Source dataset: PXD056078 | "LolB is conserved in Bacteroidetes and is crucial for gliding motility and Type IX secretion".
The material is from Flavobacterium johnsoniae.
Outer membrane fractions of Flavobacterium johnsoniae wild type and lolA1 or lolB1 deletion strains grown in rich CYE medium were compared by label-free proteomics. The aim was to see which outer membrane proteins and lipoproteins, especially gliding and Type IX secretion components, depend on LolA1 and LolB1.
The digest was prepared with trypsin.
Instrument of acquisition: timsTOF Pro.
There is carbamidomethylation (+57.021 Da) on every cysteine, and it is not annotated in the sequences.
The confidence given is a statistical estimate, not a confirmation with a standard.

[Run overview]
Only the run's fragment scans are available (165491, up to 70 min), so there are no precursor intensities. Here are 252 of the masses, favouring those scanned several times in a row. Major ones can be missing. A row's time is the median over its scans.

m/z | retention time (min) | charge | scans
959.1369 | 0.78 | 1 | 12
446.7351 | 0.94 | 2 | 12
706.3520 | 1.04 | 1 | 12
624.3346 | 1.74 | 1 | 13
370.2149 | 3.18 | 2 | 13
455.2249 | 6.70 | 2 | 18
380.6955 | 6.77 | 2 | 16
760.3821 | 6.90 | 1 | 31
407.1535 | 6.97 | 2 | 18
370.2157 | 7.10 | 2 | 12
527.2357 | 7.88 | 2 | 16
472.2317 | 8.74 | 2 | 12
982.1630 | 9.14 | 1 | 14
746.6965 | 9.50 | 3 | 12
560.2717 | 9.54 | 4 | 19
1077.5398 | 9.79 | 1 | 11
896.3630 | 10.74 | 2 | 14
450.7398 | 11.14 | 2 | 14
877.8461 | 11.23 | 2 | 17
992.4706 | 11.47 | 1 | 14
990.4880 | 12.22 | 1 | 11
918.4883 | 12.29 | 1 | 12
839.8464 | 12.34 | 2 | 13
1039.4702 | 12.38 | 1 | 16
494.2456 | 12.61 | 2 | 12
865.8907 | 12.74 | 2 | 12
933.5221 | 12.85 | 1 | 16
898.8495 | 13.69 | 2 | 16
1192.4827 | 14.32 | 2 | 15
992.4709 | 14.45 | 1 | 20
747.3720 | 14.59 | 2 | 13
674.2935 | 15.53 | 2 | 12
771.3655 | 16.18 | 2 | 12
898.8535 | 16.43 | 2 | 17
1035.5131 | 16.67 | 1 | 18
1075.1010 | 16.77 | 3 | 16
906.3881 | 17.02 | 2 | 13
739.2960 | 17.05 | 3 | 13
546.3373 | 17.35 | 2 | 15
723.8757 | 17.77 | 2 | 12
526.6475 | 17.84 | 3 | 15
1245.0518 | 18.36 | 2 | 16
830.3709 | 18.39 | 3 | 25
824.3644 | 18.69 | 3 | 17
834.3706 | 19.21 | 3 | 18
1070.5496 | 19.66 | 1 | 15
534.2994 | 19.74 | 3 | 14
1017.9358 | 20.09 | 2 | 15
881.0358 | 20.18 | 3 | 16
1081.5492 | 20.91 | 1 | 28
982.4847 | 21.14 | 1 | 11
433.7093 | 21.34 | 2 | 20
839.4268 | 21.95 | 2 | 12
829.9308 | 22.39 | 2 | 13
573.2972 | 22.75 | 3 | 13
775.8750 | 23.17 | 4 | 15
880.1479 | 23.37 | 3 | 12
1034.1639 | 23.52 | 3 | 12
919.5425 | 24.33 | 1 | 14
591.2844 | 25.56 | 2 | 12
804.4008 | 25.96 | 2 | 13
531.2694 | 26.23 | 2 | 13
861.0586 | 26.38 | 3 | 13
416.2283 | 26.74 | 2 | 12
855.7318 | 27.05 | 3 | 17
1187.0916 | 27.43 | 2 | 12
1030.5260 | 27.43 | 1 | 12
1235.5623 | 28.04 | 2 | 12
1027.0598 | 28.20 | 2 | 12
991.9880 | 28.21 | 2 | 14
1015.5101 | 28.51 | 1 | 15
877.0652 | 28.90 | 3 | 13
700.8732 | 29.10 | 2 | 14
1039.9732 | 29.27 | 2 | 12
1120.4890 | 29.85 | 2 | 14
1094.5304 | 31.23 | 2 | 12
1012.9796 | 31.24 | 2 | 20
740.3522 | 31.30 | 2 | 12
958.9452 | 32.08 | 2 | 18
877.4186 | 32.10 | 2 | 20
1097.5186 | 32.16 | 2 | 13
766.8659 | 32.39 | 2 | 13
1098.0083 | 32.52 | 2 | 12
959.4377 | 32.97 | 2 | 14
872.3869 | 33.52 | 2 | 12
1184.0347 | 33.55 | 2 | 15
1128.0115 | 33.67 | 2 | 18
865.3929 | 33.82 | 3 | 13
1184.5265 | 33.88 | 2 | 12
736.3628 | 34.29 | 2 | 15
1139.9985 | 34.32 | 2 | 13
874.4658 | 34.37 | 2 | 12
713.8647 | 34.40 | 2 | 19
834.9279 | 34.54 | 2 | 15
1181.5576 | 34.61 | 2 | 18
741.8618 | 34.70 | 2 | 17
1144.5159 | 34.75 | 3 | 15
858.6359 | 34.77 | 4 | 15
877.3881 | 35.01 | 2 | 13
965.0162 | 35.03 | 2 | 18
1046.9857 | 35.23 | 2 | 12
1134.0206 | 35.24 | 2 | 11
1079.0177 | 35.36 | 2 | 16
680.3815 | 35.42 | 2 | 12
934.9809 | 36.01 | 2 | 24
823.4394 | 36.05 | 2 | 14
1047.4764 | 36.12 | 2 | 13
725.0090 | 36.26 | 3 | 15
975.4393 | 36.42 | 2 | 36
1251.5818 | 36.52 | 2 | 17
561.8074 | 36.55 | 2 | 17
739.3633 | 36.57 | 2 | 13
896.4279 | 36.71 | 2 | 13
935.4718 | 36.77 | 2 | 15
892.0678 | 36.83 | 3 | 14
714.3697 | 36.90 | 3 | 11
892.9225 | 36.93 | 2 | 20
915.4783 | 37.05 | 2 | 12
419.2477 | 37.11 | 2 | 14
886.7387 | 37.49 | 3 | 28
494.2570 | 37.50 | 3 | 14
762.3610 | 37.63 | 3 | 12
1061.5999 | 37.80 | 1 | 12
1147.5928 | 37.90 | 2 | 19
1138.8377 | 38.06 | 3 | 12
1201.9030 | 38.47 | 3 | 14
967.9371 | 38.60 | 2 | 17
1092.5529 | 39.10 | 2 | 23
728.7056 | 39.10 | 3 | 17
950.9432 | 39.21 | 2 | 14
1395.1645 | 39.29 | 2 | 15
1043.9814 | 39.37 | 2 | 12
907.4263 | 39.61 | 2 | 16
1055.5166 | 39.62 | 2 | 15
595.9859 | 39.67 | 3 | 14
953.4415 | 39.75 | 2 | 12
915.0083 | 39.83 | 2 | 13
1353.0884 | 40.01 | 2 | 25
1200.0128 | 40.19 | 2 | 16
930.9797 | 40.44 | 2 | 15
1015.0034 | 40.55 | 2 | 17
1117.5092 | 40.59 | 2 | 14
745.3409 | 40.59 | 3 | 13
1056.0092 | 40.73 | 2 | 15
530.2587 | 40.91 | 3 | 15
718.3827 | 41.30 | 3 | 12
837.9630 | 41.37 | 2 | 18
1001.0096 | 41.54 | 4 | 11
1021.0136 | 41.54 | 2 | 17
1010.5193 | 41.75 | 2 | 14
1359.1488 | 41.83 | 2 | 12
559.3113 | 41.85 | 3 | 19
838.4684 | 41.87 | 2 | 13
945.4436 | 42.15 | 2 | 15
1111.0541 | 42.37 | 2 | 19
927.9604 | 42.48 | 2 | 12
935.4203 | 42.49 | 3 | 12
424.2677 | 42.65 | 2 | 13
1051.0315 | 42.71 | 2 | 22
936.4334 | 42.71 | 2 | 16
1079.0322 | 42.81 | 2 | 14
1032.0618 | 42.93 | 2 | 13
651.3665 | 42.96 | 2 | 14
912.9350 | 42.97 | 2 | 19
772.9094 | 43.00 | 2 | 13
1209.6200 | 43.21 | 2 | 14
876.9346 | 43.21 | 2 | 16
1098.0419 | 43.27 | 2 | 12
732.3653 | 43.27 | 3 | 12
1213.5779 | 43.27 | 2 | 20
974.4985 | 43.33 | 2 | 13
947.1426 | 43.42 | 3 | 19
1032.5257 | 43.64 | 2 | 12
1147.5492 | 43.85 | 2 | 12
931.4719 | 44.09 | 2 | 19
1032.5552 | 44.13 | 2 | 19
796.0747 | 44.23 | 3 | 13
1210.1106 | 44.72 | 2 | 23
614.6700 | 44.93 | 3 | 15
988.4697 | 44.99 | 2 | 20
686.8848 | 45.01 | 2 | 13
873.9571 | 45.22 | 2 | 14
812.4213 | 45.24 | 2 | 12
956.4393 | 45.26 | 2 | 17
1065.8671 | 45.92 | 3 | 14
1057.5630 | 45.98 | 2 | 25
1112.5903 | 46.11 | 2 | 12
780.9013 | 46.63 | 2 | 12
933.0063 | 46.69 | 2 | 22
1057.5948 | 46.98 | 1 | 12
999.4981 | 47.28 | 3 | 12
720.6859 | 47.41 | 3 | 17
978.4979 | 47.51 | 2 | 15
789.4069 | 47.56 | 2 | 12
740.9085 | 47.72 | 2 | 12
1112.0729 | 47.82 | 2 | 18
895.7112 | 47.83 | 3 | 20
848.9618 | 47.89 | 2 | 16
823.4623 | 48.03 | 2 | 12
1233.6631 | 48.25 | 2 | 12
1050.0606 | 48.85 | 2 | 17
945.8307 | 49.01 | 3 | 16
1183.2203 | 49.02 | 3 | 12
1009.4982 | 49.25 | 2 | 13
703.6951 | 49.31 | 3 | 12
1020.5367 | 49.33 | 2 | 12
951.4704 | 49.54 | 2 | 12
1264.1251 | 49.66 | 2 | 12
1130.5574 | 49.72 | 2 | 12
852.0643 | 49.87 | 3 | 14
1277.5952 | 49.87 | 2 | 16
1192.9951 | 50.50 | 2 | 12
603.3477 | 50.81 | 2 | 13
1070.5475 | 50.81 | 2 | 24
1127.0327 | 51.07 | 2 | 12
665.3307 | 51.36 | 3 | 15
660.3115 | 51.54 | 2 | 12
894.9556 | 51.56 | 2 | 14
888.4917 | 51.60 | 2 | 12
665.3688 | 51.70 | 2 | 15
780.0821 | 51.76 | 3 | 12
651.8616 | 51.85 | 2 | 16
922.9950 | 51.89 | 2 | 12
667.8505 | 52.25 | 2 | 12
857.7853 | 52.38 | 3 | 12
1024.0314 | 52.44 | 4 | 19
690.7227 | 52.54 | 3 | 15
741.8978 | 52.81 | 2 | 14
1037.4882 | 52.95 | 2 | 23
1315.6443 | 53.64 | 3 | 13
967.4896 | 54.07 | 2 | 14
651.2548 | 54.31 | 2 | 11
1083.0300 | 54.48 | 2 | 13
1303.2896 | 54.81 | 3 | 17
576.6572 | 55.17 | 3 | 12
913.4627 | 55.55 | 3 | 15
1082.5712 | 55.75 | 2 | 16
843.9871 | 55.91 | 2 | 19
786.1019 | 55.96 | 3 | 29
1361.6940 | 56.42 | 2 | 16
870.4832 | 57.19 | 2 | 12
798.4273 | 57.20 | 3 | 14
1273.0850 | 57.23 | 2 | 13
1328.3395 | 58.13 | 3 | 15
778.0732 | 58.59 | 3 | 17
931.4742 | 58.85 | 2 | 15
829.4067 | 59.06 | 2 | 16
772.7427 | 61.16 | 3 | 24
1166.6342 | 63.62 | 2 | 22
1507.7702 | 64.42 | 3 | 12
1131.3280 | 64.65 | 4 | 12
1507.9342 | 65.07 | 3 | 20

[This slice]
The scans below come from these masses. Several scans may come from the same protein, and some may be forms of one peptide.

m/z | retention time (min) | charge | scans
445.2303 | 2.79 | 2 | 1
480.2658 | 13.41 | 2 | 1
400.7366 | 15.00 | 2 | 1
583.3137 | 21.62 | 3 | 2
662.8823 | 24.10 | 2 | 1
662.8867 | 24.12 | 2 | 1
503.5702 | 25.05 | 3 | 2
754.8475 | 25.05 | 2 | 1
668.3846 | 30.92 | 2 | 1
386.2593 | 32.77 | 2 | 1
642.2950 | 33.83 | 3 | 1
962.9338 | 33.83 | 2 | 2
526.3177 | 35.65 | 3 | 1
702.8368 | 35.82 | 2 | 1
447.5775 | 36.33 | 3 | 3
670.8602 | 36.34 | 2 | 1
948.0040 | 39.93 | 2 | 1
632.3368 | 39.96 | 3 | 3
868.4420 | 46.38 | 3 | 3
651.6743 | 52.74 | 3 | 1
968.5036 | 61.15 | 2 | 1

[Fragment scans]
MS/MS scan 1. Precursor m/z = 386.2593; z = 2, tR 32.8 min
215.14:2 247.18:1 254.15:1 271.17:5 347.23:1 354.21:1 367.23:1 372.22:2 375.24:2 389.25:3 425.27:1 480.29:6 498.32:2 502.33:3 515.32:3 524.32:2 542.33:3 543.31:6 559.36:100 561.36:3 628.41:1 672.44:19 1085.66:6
Sequences that fit:
- VIGITLR: high, 99%
Source protein: Alpha/beta hydrolase fold protein (Fjoh_3736, A5FDH2)
Assignments:
- 559.36: y5
- 672.44: y6
- 271.17: y2-NH3
- 389.25: y3
- 502.33: y4
- 542.33: y5-NH3
- 372.22: y3-NH3
- 215.14: IT internal

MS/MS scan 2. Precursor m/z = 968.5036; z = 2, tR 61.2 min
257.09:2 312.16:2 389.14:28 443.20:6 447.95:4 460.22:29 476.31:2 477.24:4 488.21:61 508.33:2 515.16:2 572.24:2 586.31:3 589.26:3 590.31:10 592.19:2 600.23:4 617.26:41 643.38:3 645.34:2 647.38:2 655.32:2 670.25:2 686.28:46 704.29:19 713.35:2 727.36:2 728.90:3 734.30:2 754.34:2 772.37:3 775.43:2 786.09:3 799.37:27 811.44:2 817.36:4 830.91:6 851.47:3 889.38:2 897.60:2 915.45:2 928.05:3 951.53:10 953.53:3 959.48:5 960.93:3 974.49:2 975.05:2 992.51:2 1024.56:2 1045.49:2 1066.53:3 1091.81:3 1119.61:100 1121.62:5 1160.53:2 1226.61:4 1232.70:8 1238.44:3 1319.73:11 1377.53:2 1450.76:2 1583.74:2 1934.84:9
Sequences that fit:
- (-17.03)-QYNVESIPATFILDASGK: fairly high, 90%
Source protein: Thioredoxin-like (SAMN05444388_107101, A0A1M5QNC0)
Assignments:
- 1119.61: y11
- 488.21: b4
- 686.28: b6-H2O
- 617.26: b5
- 389.14: b3
- 799.37: b7-H2O
- 704.29: b6
- 1319.73: y13
- 590.31: y6
- 951.53: y9
- 1232.70: y12
- 959.48: prec-H2O²⁺
- 477.24: y5
- 600.23: b5-NH3
- 817.36: b7
- 589.26: a5
- 643.38: PATFIL internal
- 257.09: b2-H2O

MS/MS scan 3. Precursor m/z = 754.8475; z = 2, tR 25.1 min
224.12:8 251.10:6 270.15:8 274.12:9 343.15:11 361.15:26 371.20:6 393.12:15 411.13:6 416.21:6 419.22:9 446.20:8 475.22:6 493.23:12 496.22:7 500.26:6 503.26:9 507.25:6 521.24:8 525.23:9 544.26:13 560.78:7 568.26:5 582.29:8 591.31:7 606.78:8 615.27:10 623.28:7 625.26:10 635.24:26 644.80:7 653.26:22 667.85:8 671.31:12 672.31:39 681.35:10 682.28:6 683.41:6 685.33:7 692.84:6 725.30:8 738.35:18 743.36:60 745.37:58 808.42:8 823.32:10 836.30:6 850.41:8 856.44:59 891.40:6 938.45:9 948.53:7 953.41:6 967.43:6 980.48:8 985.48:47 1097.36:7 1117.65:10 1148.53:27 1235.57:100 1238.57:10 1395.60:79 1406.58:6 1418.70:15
Sequences that fit:
- ICSYELAEQMHK: high, 99%
Source protein: Alpha/beta hydrolase fold protein (Fjoh_3736, A5FDH2)
Assignments:
- 1235.57: y10
- 1395.60: y11
- 743.36: y6
- 856.44: y7
- 985.48: y8
- 672.31: y5
- 1148.53: y9
- 635.24: b5-H2O
- 361.15: b3
- 653.26: b5
- 393.12: CSY-H2O internal
- 493.23: y8²⁺
- 274.12: b2
- 251.10: SY internal
- 411.13: CSY internal

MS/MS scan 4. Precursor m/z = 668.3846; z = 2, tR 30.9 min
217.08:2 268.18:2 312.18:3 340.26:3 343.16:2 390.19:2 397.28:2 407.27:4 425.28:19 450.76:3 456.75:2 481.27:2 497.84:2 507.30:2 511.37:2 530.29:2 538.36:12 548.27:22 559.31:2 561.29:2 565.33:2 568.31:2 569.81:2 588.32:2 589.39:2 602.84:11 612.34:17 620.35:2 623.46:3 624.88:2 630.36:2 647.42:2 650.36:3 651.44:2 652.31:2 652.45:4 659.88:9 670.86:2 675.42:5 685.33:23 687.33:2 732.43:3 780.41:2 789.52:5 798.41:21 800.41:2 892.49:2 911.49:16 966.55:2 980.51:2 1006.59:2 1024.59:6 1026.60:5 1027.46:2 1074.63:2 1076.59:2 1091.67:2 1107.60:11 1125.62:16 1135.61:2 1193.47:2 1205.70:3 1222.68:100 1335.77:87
Sequences that fit:
- IPTLILHGTQDK: high, 99%
Source protein: Alpha/beta hydrolase fold protein (Fjoh_3736, A5FDH2)
Assignments:
- 1222.68: y11
- 1335.77: prec
- 685.33: y6
- 548.27: y5
- 798.41: y7
- 425.28: b4
- 1125.62: y10
- 911.49: y8
- 538.36: b5
- 1107.60: y10-H2O
- 602.84: y11-H2O²⁺
- 659.88: prec-NH3²⁺
- 1024.59: y9
- 675.42: PTLILH internal
- 407.27: b4-H2O
- 340.26: LIL internal
- 651.44: b6
- 390.19: y3
- 1074.63: b10
- 780.41: y7-H2O
- 1006.59: y9-H2O

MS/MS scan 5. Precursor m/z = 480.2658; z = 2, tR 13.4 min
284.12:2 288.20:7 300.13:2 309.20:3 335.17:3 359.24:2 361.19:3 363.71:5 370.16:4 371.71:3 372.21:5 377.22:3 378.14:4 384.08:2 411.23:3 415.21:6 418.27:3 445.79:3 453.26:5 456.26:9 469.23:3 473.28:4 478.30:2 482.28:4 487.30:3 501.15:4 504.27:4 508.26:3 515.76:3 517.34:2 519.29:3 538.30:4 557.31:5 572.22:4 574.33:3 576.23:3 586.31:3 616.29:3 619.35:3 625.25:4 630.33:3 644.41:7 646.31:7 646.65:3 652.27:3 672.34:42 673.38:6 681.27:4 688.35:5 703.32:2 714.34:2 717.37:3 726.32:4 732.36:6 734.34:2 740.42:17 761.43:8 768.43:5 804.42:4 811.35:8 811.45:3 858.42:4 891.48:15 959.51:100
Sequences that fit: no confident match

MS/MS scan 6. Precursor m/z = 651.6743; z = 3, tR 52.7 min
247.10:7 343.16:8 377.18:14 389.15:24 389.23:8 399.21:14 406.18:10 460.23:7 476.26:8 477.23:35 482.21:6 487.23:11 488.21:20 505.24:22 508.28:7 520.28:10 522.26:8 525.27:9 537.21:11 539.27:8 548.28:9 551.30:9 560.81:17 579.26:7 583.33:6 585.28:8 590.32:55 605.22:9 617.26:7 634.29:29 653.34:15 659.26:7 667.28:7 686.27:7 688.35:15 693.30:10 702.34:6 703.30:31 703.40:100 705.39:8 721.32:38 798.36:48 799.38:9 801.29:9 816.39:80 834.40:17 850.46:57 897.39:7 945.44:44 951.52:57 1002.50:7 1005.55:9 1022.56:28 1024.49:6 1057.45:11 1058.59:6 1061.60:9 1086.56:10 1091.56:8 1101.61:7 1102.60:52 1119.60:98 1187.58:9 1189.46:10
Compared with scan 2, this peptide measures about 17.01 Da heavier. The peaks in common include scan 2's y5, y6, y9 and y11.
Sequences that fit:
- QYNVESIPATFILDASGK: high, 99%
Source protein: Thioredoxin-like (SAMN05444388_107101, A0A1M5QNC0)
Assignments:
- 703.40: y7
- 1119.60: y11
- 816.39: b7-H2O
- 850.46: y8
- 951.52: y9
- 590.32: y6
- 1102.60: y11-NH3
- 721.32: b6
- 477.23: y5
- 703.30: b6-H2O
- 634.29: b5
- 1022.56: y10
- 389.15: b3-NH3
- 505.24: b4
- 488.21: b4-NH3
- 834.40: b7
- 377.18: YNV internal
- 487.23: b4-H2O
- 406.18: b3
- 551.30: y11-H2O²⁺
- 476.26: y9²⁺
- 343.16: NVE internal
- 1101.61: y11-H2O
- 617.26: b5-NH3
- 1002.50: b9

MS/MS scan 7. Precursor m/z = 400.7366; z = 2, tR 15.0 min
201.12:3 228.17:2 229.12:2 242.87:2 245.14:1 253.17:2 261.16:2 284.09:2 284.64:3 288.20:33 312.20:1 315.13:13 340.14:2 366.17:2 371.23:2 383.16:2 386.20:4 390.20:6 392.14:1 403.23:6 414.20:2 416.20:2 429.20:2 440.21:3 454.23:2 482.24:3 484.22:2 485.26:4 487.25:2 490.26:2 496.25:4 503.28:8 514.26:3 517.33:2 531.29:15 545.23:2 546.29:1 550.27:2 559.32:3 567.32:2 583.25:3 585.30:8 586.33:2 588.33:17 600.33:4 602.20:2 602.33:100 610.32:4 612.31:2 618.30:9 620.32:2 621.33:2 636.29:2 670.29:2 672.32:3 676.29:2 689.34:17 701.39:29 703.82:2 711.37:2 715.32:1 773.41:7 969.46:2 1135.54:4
Sequences that fit:
- VVAQDLR: high, 99%
Source protein: Thioredoxin-like (SAMN05444388_107101, A0A1M5QNC0)
Assignments:
- 602.33: y5
- 288.20: y2
- 701.39: y6
- 531.29: y4
- 315.13: AQD internal
- 585.30: y5-NH3
- 403.23: y3
- 496.25: b5-NH3
- 386.20: y3-NH3
- 514.26: y4-NH3
- 201.12: DL-CO internal
- 229.12: DL internal
- 414.20: VAQD internal

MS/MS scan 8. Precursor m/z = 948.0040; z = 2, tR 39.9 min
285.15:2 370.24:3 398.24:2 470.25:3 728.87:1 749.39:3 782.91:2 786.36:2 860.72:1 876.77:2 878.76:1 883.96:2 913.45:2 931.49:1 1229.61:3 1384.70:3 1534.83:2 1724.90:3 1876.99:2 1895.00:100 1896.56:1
Sequences that fit:
- GLNIIGVSLDKDAEHWK: fairly high, 90%
Source protein: Thioredoxin-like (SAMN05444388_107101, A0A1M5QNC0)
Assignments:
- 1895.00: prec
- 1724.90: y15
- 470.25: y3
- 1384.70: y12
- 749.39: y13²⁺
- 285.15: b3
- 913.45: y7
- 398.24: b4

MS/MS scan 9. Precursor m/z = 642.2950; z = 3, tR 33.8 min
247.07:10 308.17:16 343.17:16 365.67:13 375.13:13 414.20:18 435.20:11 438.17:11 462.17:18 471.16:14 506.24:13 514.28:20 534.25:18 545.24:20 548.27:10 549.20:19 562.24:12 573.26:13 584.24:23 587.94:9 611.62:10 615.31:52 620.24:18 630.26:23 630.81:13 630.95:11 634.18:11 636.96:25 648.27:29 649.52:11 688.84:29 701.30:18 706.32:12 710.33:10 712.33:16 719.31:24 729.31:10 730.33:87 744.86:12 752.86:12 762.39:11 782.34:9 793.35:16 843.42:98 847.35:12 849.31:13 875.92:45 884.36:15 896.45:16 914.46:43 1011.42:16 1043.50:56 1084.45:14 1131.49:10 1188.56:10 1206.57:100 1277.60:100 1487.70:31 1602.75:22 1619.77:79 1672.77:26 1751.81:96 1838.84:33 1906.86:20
Sequences that fit:
- SSMDQVAYEALDTETHK: high, 99%
Source protein: YceI-like domain-containing protein (SAMN05444388_101122, A0A1M5FVA0)
Assignments:
- 1206.57: y10
- 1277.60: y11
- 843.42: y7
- 730.33: y6
- 1619.77: y14
- 1043.50: y9
- 615.31: y5
- 875.92: y15²⁺
- 914.46: y8
- 1487.70: y13-NH3
- 688.84: y12²⁺
- 648.27: b6
- 719.31: b7
- 630.26: b6-H2O
- 1602.75: y14-NH3
- 549.20: b5
- 701.30: b7-H2O
- 462.17: SMDQ internal
- 896.45: y8-H2O
- 1011.42: b9
- 343.17: DQV internal
- 712.33: y6-H2O
- 365.67: y6²⁺
- 752.86: y13²⁺
- 1188.56: y10-H2O

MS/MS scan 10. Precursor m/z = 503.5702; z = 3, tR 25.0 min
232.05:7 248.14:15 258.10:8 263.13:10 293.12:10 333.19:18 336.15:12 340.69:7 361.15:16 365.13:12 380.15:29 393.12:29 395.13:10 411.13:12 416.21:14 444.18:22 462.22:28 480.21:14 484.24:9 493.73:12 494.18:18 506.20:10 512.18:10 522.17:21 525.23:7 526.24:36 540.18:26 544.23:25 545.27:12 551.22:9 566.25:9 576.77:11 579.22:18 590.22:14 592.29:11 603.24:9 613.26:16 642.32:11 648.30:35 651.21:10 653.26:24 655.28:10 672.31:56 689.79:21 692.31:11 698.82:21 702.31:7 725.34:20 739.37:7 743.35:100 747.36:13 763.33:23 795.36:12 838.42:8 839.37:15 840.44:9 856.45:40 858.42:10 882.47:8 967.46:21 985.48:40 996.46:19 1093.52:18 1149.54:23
Same neutral mass as scan 3, at another charge and at about the same time. Recurring here: scan 3's b3, b5, y5, y6, y7 and y8.
Sequences that fit:
- ICSYELAEQMHK: fairly high, 90%
Source protein: Alpha/beta hydrolase fold protein (Fjoh_3736, A5FDH2)
Assignments:
- 743.35: y6
- 672.31: y5
- 856.45: y7
- 985.48: y8
- 526.24: y4-NH3
- 540.18: CSYE internal
- 653.26: b5
- 689.79: y11-NH3²⁺
- 967.46: y8-H2O
- 725.34: y6-H2O
- 361.15: b3
- 655.28: y5-NH3
- 506.20: b4-H2O
- 484.24: y8-H2O²⁺
- 838.42: y7-H2O

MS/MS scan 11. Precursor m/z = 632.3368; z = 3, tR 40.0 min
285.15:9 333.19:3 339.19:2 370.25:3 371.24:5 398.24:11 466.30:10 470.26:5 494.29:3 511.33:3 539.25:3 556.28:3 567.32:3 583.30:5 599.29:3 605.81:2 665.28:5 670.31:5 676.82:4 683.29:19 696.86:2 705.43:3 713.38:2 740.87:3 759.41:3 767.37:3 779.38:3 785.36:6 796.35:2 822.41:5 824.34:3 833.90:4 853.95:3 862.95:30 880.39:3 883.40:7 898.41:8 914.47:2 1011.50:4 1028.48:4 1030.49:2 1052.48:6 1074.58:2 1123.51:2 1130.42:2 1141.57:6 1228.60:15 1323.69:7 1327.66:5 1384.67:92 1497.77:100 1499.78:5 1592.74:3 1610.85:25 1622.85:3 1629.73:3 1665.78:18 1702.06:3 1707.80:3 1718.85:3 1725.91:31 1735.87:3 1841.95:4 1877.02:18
Same neutral mass as scan 8, at another charge and at about the same time. Recurring here: that scan's b3, b4 and y3.
Sequences that fit:
- GLNIIGVSLDKDAEHWK: high, 99%
Source protein: Thioredoxin-like (SAMN05444388_107101, A0A1M5QNC0)
Assignments:
- 1497.77: y13
- 862.95: y15²⁺
- 1610.85: y14
- 1228.60: y10
- 398.24: b4
- 285.15: b3
- 785.36: y6
- 1141.57: y9
- 1327.66: y11
- 470.26: y3
- 1028.48: y8
- 333.19: y2
- 740.87: y13-NH3²⁺
- 853.95: y15-H2O²⁺
- 370.25: a4
- 511.33: b5
- 599.29: y4
- 713.38: b14²⁺
Looks chimeric with: DLSLNHSMISLGSCTMK, charge 3, m/z 631.97; its peaks: y6 683.29, b7 767.37, y8 883.40, b8 898.41, y15 1665.78

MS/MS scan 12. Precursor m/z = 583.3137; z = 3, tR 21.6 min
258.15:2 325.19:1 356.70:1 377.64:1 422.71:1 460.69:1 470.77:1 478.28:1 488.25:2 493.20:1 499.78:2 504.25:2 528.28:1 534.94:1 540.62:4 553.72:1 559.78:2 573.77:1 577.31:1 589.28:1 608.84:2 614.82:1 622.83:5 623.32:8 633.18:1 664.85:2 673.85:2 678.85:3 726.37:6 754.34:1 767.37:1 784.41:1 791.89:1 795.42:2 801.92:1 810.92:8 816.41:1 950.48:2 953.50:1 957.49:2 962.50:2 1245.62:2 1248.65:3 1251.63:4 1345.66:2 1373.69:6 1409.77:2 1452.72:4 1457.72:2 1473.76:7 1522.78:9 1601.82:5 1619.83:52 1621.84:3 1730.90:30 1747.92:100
Sequences that fit:
- KPASLGREEYIEVEK: high, 99%
Source protein: Alpha/beta hydrolase fold protein (Fjoh_3736, A5FDH2)
Assignments:
- 1747.92: prec
- 1619.83: y14
- 1522.78: y13
- 1373.69: b12
- 726.37: y12²⁺
- 1601.82: b14
- 622.83: b11²⁺
- 540.62: y14³⁺
- 1251.63: y10
- 678.85: b12-NH3²⁺
- 258.15: y2-H2O
- 673.85: y11-H2O²⁺
- 801.92: y14-NH3²⁺
- 577.31: prec-H2O³⁺

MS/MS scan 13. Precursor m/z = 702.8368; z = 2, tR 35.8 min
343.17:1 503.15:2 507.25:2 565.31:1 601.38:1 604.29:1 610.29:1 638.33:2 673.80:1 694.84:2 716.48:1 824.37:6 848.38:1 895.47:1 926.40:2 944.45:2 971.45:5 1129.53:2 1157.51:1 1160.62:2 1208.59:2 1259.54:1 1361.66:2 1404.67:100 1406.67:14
Sequences that fit:
- RADFNYGFWTK: fairly high, 90%
Source protein: Alpha/beta hydrolase fold protein (Fjoh_3736, A5FDH2)
Assignments:
- 1404.67: prec
- 824.37: b7
- 971.45: b8
- 1129.53: a9
- 638.33: y5
- 343.17: b3
- 1157.51: b9
- 604.29: b5

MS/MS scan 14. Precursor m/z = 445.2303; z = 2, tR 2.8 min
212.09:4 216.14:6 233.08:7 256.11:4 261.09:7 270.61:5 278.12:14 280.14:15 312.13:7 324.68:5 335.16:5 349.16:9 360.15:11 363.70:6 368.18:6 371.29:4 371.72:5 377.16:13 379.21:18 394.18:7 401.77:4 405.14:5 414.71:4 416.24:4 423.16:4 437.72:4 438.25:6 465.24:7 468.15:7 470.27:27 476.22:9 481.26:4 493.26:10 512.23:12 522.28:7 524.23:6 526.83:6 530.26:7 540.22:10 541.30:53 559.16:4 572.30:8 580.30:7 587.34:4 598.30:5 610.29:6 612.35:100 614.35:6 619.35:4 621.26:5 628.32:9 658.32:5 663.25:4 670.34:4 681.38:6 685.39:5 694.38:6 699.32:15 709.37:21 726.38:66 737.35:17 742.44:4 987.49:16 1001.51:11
Sequences that fit:
- YNAAHVSK: low, 40%
Source protein: Alpha/beta hydrolase fold protein (Fjoh_3736, A5FDH2), if the peptide is right
Assignments:
- 612.35: y6
- 726.38: y7
- 470.27: y4
- 709.37: y7-NH3
- 379.21: AAHV internal
- 280.14: AAH internal
- 278.12: b2
- 540.22: b5-NH3
- 349.16: b3
- 261.09: b2-NH3
- 216.14: y2-H2O
- 363.70: y7²⁺
- 270.61: b5-NH3²⁺

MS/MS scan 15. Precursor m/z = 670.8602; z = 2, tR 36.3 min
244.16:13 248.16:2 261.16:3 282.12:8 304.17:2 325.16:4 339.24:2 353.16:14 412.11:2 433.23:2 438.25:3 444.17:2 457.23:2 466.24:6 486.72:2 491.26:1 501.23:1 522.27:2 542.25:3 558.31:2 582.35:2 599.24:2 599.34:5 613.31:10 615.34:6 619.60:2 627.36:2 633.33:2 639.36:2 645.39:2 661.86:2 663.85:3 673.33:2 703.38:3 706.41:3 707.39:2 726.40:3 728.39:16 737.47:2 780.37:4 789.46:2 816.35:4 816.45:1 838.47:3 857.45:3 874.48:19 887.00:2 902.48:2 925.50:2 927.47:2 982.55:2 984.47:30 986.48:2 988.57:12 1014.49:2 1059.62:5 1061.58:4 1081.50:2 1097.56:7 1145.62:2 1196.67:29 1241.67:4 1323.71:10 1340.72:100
Sequences that fit:
- SGHALFIEELPK: high, 99%
Source protein: Alpha/beta hydrolase fold protein (Fjoh_3736, A5FDH2)
Assignments:
- 1340.72: prec
- 984.47: b9
- 1196.67: y10
- 353.16: b4
- 244.16: y2
- 988.57: y8
- 613.31: b6
- 282.12: b3
- 1097.56: b10
- 466.24: b5
- 615.34: y5
- 1059.62: y9
- 325.16: a4
- 438.25: y7²⁺
- 726.40: b7
- 661.86: prec-H2O²⁺
- 627.36: y11²⁺
- 339.24: y3-H2O

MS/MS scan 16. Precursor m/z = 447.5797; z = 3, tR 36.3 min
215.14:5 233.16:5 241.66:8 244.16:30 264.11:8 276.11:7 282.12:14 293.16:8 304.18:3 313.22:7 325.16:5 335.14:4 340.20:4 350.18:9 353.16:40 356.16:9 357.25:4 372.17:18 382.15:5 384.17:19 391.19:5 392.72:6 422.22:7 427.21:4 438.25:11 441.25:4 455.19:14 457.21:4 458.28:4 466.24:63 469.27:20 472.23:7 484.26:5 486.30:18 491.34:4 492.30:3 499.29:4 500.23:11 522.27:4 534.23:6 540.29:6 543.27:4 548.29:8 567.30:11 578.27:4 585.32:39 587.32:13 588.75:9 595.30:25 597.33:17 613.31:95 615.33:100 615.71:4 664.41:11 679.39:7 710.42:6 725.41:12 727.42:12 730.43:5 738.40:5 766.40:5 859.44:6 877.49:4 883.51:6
The same neutral mass as scan 15, in a different charge state and at about the same time. Recurring here: that scan's b3, b4, b5, b6, y5 and y7²⁺.
Sequences that fit:
- SGHALFIEELPK: high, 99%
Source protein: Alpha/beta hydrolase fold protein (Fjoh_3736, A5FDH2)
Assignments:
- 615.33: y5
- 613.31: b6
- 466.24: b5
- 353.16: b4
- 585.32: a6
- 595.30: b6-H2O
- 469.27: y4-NH3
- 486.30: y4
- 372.17: IEE internal
- 597.33: y5-H2O
- 282.12: b3
- 438.25: y7²⁺
- 264.11: b3-H2O
- 540.29: b10-H2O²⁺
- 710.42: y6-H2O
- 325.16: a4
- 335.14: b4-H2O
- 357.25: y3

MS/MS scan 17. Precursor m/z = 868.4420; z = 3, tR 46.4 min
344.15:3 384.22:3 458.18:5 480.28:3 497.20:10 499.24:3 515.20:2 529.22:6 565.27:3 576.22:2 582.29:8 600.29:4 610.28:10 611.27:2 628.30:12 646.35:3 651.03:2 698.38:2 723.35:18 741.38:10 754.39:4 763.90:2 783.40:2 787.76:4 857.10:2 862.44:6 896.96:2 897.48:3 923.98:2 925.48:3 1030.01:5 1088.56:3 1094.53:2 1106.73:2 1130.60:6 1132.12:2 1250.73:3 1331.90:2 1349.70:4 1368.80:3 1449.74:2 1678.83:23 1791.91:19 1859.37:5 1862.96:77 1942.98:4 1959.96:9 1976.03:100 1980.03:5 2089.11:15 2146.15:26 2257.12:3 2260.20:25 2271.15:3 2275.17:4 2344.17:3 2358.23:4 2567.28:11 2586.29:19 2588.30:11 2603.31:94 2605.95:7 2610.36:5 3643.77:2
Sequences that fit:
- EDVNGLIALNNTNRPQLFENFGK: fairly high, 90%
Source protein: Alpha/beta hydrolase fold protein (Fjoh_3736, A5FDH2)
Assignments:
- 1976.03: y17
- 2603.31: prec
- 1862.96: b17
- 2146.15: y19
- 2260.20: y20
- 1678.83: y14
- 1791.91: y15
- 723.35: b7-H2O
- 2089.11: y18
- 628.30: b6
- 497.20: b5-H2O
- 741.38: b7
- 610.28: b6-H2O
- 862.44: prec-H2O³⁺
- 1130.60: y20²⁺
- 458.18: b4
- 754.39: b14-NH3²⁺
- 1349.70: y11
- 384.22: VNGL internal
- 925.48: b9
- 344.15: b3
- 515.20: b5
- 611.27: b6-NH3

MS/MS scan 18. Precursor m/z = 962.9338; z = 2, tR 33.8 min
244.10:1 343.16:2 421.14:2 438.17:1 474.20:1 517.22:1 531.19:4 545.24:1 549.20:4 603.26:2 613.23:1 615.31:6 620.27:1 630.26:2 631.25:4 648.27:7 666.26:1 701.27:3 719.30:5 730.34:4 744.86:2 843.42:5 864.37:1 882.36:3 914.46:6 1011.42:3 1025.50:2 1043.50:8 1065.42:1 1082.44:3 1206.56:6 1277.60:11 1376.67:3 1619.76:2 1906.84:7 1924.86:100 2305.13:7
Same neutral mass as scan 9, in a different charge state and at about the same time. Shared peaks include that scan's y5, y6, y7, y8, y9, y10, y11 and y14.
Sequences that fit:
- SSMDQVAYEALDTETHK: high, 99%
Source protein: YceI-like domain-containing protein (SAMN05444388_101122, A0A1M5FVA0)
Assignments:
- 1924.86: prec
- 1277.60: y11
- 1043.50: y9
- 648.27: b6
- 1206.56: y10
- 914.46: y8
- 615.31: y5
- 719.30: b7
- 843.42: y7
- 531.19: b5-H2O
- 730.34: y6
- 549.20: b5
- 631.25: b6-NH3
- 1376.67: y12
- 882.36: b8
- 1011.42: b9
- 1082.44: b10
- 421.14: b4
- 1619.76: y14
- 1025.50: y9-H2O
- 630.26: b6-H2O
- 343.16: DQV internal
- 864.37: b8-H2O
- 620.27: a6
- 474.20: MDQV internal
- 1065.42: b10-NH3

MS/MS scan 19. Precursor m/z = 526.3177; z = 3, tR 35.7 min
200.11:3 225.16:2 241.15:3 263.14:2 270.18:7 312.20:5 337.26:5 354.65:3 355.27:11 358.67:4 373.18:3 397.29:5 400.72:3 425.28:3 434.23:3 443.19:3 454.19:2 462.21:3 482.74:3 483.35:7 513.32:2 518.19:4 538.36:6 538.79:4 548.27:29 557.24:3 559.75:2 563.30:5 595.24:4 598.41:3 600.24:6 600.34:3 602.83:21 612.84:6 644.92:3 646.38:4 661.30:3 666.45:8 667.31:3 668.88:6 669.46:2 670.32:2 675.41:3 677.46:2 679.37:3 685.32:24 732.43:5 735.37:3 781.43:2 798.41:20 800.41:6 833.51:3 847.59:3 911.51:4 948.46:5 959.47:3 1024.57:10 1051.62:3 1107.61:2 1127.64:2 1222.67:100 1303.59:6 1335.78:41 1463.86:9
Against scan 4, this peptide measures about 241.18 Da heavier. The peaks in common include scan 4's y5, y6, y7, y8, y9 and y11. Moved by the same mass: scan 4's b4 to 666.45 (b6 here).
Sequences that fit:
- IKIPTLILHGTQDK: high, 99%
Source protein: Alpha/beta hydrolase fold protein (Fjoh_3736, A5FDH2)
Assignments:
- 1222.67: y11
- 1335.78: y12
- 548.27: y5
- 685.32: y6
- 602.83: y11-H2O²⁺
- 798.41: y7
- 355.27: b3
- 1024.57: y9
- 1463.86: y13
- 666.45: b6
- 538.36: PTLIL internal
- 732.43: y13²⁺
- 337.26: b3-H2O
- 911.51: y8
- 667.31: y6-H2O
- 425.28: IPTL internal
- 373.18: y3-NH3
- 1107.61: y10-H2O
- 225.16: b2-NH3

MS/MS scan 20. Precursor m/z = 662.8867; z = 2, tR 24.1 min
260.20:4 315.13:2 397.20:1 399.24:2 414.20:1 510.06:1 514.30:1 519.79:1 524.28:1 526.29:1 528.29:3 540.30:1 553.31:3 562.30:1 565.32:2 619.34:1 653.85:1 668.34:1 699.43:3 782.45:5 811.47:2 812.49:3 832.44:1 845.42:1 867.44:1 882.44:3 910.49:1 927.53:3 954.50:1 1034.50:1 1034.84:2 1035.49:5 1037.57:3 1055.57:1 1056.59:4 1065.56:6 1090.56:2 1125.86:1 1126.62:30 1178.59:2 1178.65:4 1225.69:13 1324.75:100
Relative to scan 7, the neutral mass is about 524.30 Da heavier. Shifted by that mass: scan 7's y2 to 812.49 (y7 here), y3 to 927.53 (y8 here), y4 to 1055.57 (y9 here), y5 to 1126.62 (y10 here), y6 to 1225.69 (y11 here).
Sequences that fit:
- VVAQDLRGPELK: high, 99%
Source protein: Thioredoxin-like (SAMN05444388_107101, A0A1M5QNC0)
Assignments:
- 1324.75: prec
- 1126.62: y10
- 1225.69: y11
- 1065.56: b10
- 782.45: b7
- 1178.65: b11
- 260.20: y2
- 812.49: y7
- 927.53: y8
- 528.29: y9²⁺
- 1037.57: y9-H2O
- 699.43: y6
- 315.13: AQD internal
- 524.28: b10-H2O²⁺
- 910.49: y8-NH3
- 526.29: y5-NH3
- 519.79: y9-NH3²⁺
- 1055.57: y9

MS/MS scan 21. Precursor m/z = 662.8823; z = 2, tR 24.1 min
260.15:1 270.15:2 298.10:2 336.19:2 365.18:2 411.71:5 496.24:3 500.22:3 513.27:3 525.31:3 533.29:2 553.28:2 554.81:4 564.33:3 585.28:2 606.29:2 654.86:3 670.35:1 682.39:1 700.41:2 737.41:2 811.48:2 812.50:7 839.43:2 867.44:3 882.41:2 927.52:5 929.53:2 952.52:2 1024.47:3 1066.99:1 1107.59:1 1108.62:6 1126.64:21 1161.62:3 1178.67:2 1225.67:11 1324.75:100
The same precursor as scan 20 and at about the same time. Recurring here: that scan's b11, y7, y8, y10 and y11.
Sequences that fit:
- VVAQDLRGPELK: high, 99%
Source protein: Thioredoxin-like (SAMN05444388_107101, A0A1M5QNC0)
Assignments:
- 1126.64: y10
- 1225.67: y11
- 812.50: y7
- 1108.62: y10-H2O
- 927.52: y8
- 554.81: y10-H2O²⁺
- 1161.62: b11-NH3
- 513.27: b5
- 496.24: b5-NH3
- 525.31: y5-H2O
- 533.29: b10²⁺
- 1178.67: b11
- 682.39: y6-NH3

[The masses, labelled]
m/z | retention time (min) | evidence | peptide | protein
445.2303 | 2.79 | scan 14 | YNAAHVSK (only a guess) | Alpha/beta hydrolase fold protein (A5FDH2), if the peptide is right
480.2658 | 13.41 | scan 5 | unassigned | -
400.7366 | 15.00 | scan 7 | VVAQDLR | Thioredoxin-like (A0A1M5QNC0)
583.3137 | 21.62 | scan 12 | KPASLGREEYIEVEK | Alpha/beta hydrolase fold protein (A5FDH2)
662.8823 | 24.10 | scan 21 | VVAQDLRGPELK | Thioredoxin-like (A0A1M5QNC0)
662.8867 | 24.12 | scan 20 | VVAQDLRGPELK | Thioredoxin-like (A0A1M5QNC0)
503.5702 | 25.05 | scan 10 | ICSYELAEQMHK | Alpha/beta hydrolase fold protein (A5FDH2)
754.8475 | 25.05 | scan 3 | ICSYELAEQMHK | Alpha/beta hydrolase fold protein (A5FDH2)
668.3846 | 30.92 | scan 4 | IPTLILHGTQDK | Alpha/beta hydrolase fold protein (A5FDH2)
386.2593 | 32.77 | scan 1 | VIGITLR | Alpha/beta hydrolase fold protein (A5FDH2)
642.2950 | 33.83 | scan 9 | SSMDQVAYEALDTETHK | YceI-like domain-containing protein (A0A1M5FVA0)
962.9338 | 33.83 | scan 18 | SSMDQVAYEALDTETHK | YceI-like domain-containing protein (A0A1M5FVA0)
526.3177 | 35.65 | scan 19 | IKIPTLILHGTQDK | Alpha/beta hydrolase fold protein (A5FDH2)
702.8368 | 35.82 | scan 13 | RADFNYGFWTK | Alpha/beta hydrolase fold protein (A5FDH2)
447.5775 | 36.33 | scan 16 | SGHALFIEELPK | Alpha/beta hydrolase fold protein (A5FDH2)
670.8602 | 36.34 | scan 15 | SGHALFIEELPK | Alpha/beta hydrolase fold protein (A5FDH2)
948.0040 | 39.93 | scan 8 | GLNIIGVSLDKDAEHWK | Thioredoxin-like (A0A1M5QNC0)
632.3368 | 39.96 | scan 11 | GLNIIGVSLDKDAEHWK | Thioredoxin-like (A0A1M5QNC0)
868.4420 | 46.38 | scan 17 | EDVNGLIALNNTNRPQLFENFGK | Alpha/beta hydrolase fold protein (A5FDH2)
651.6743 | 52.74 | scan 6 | QYNVESIPATFILDASGK | Thioredoxin-like (A0A1M5QNC0)
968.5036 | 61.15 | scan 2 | (-17.03)-QYNVESIPATFILDASGK | Thioredoxin-like (A0A1M5QNC0)

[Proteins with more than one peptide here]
- Scans 1, 3, 4, 10, 12, 13, 15, 16, 17 and 19: 8 peptides of Alpha/beta hydrolase fold protein (Fjoh_3736, A5FDH2). These scans cover residues 30-44, 86-92, 165-198, 246-271 and 284-295 of its 305 residues. Scan 14 may belong here too.
- Scans 2, 6, 7, 8, 11, 20 and 21: 4 peptides of Thioredoxin-like (SAMN05444388_107101, A0A1M5QNC0). These scans cover residues 11-27 and 53-82 of its 91 residues.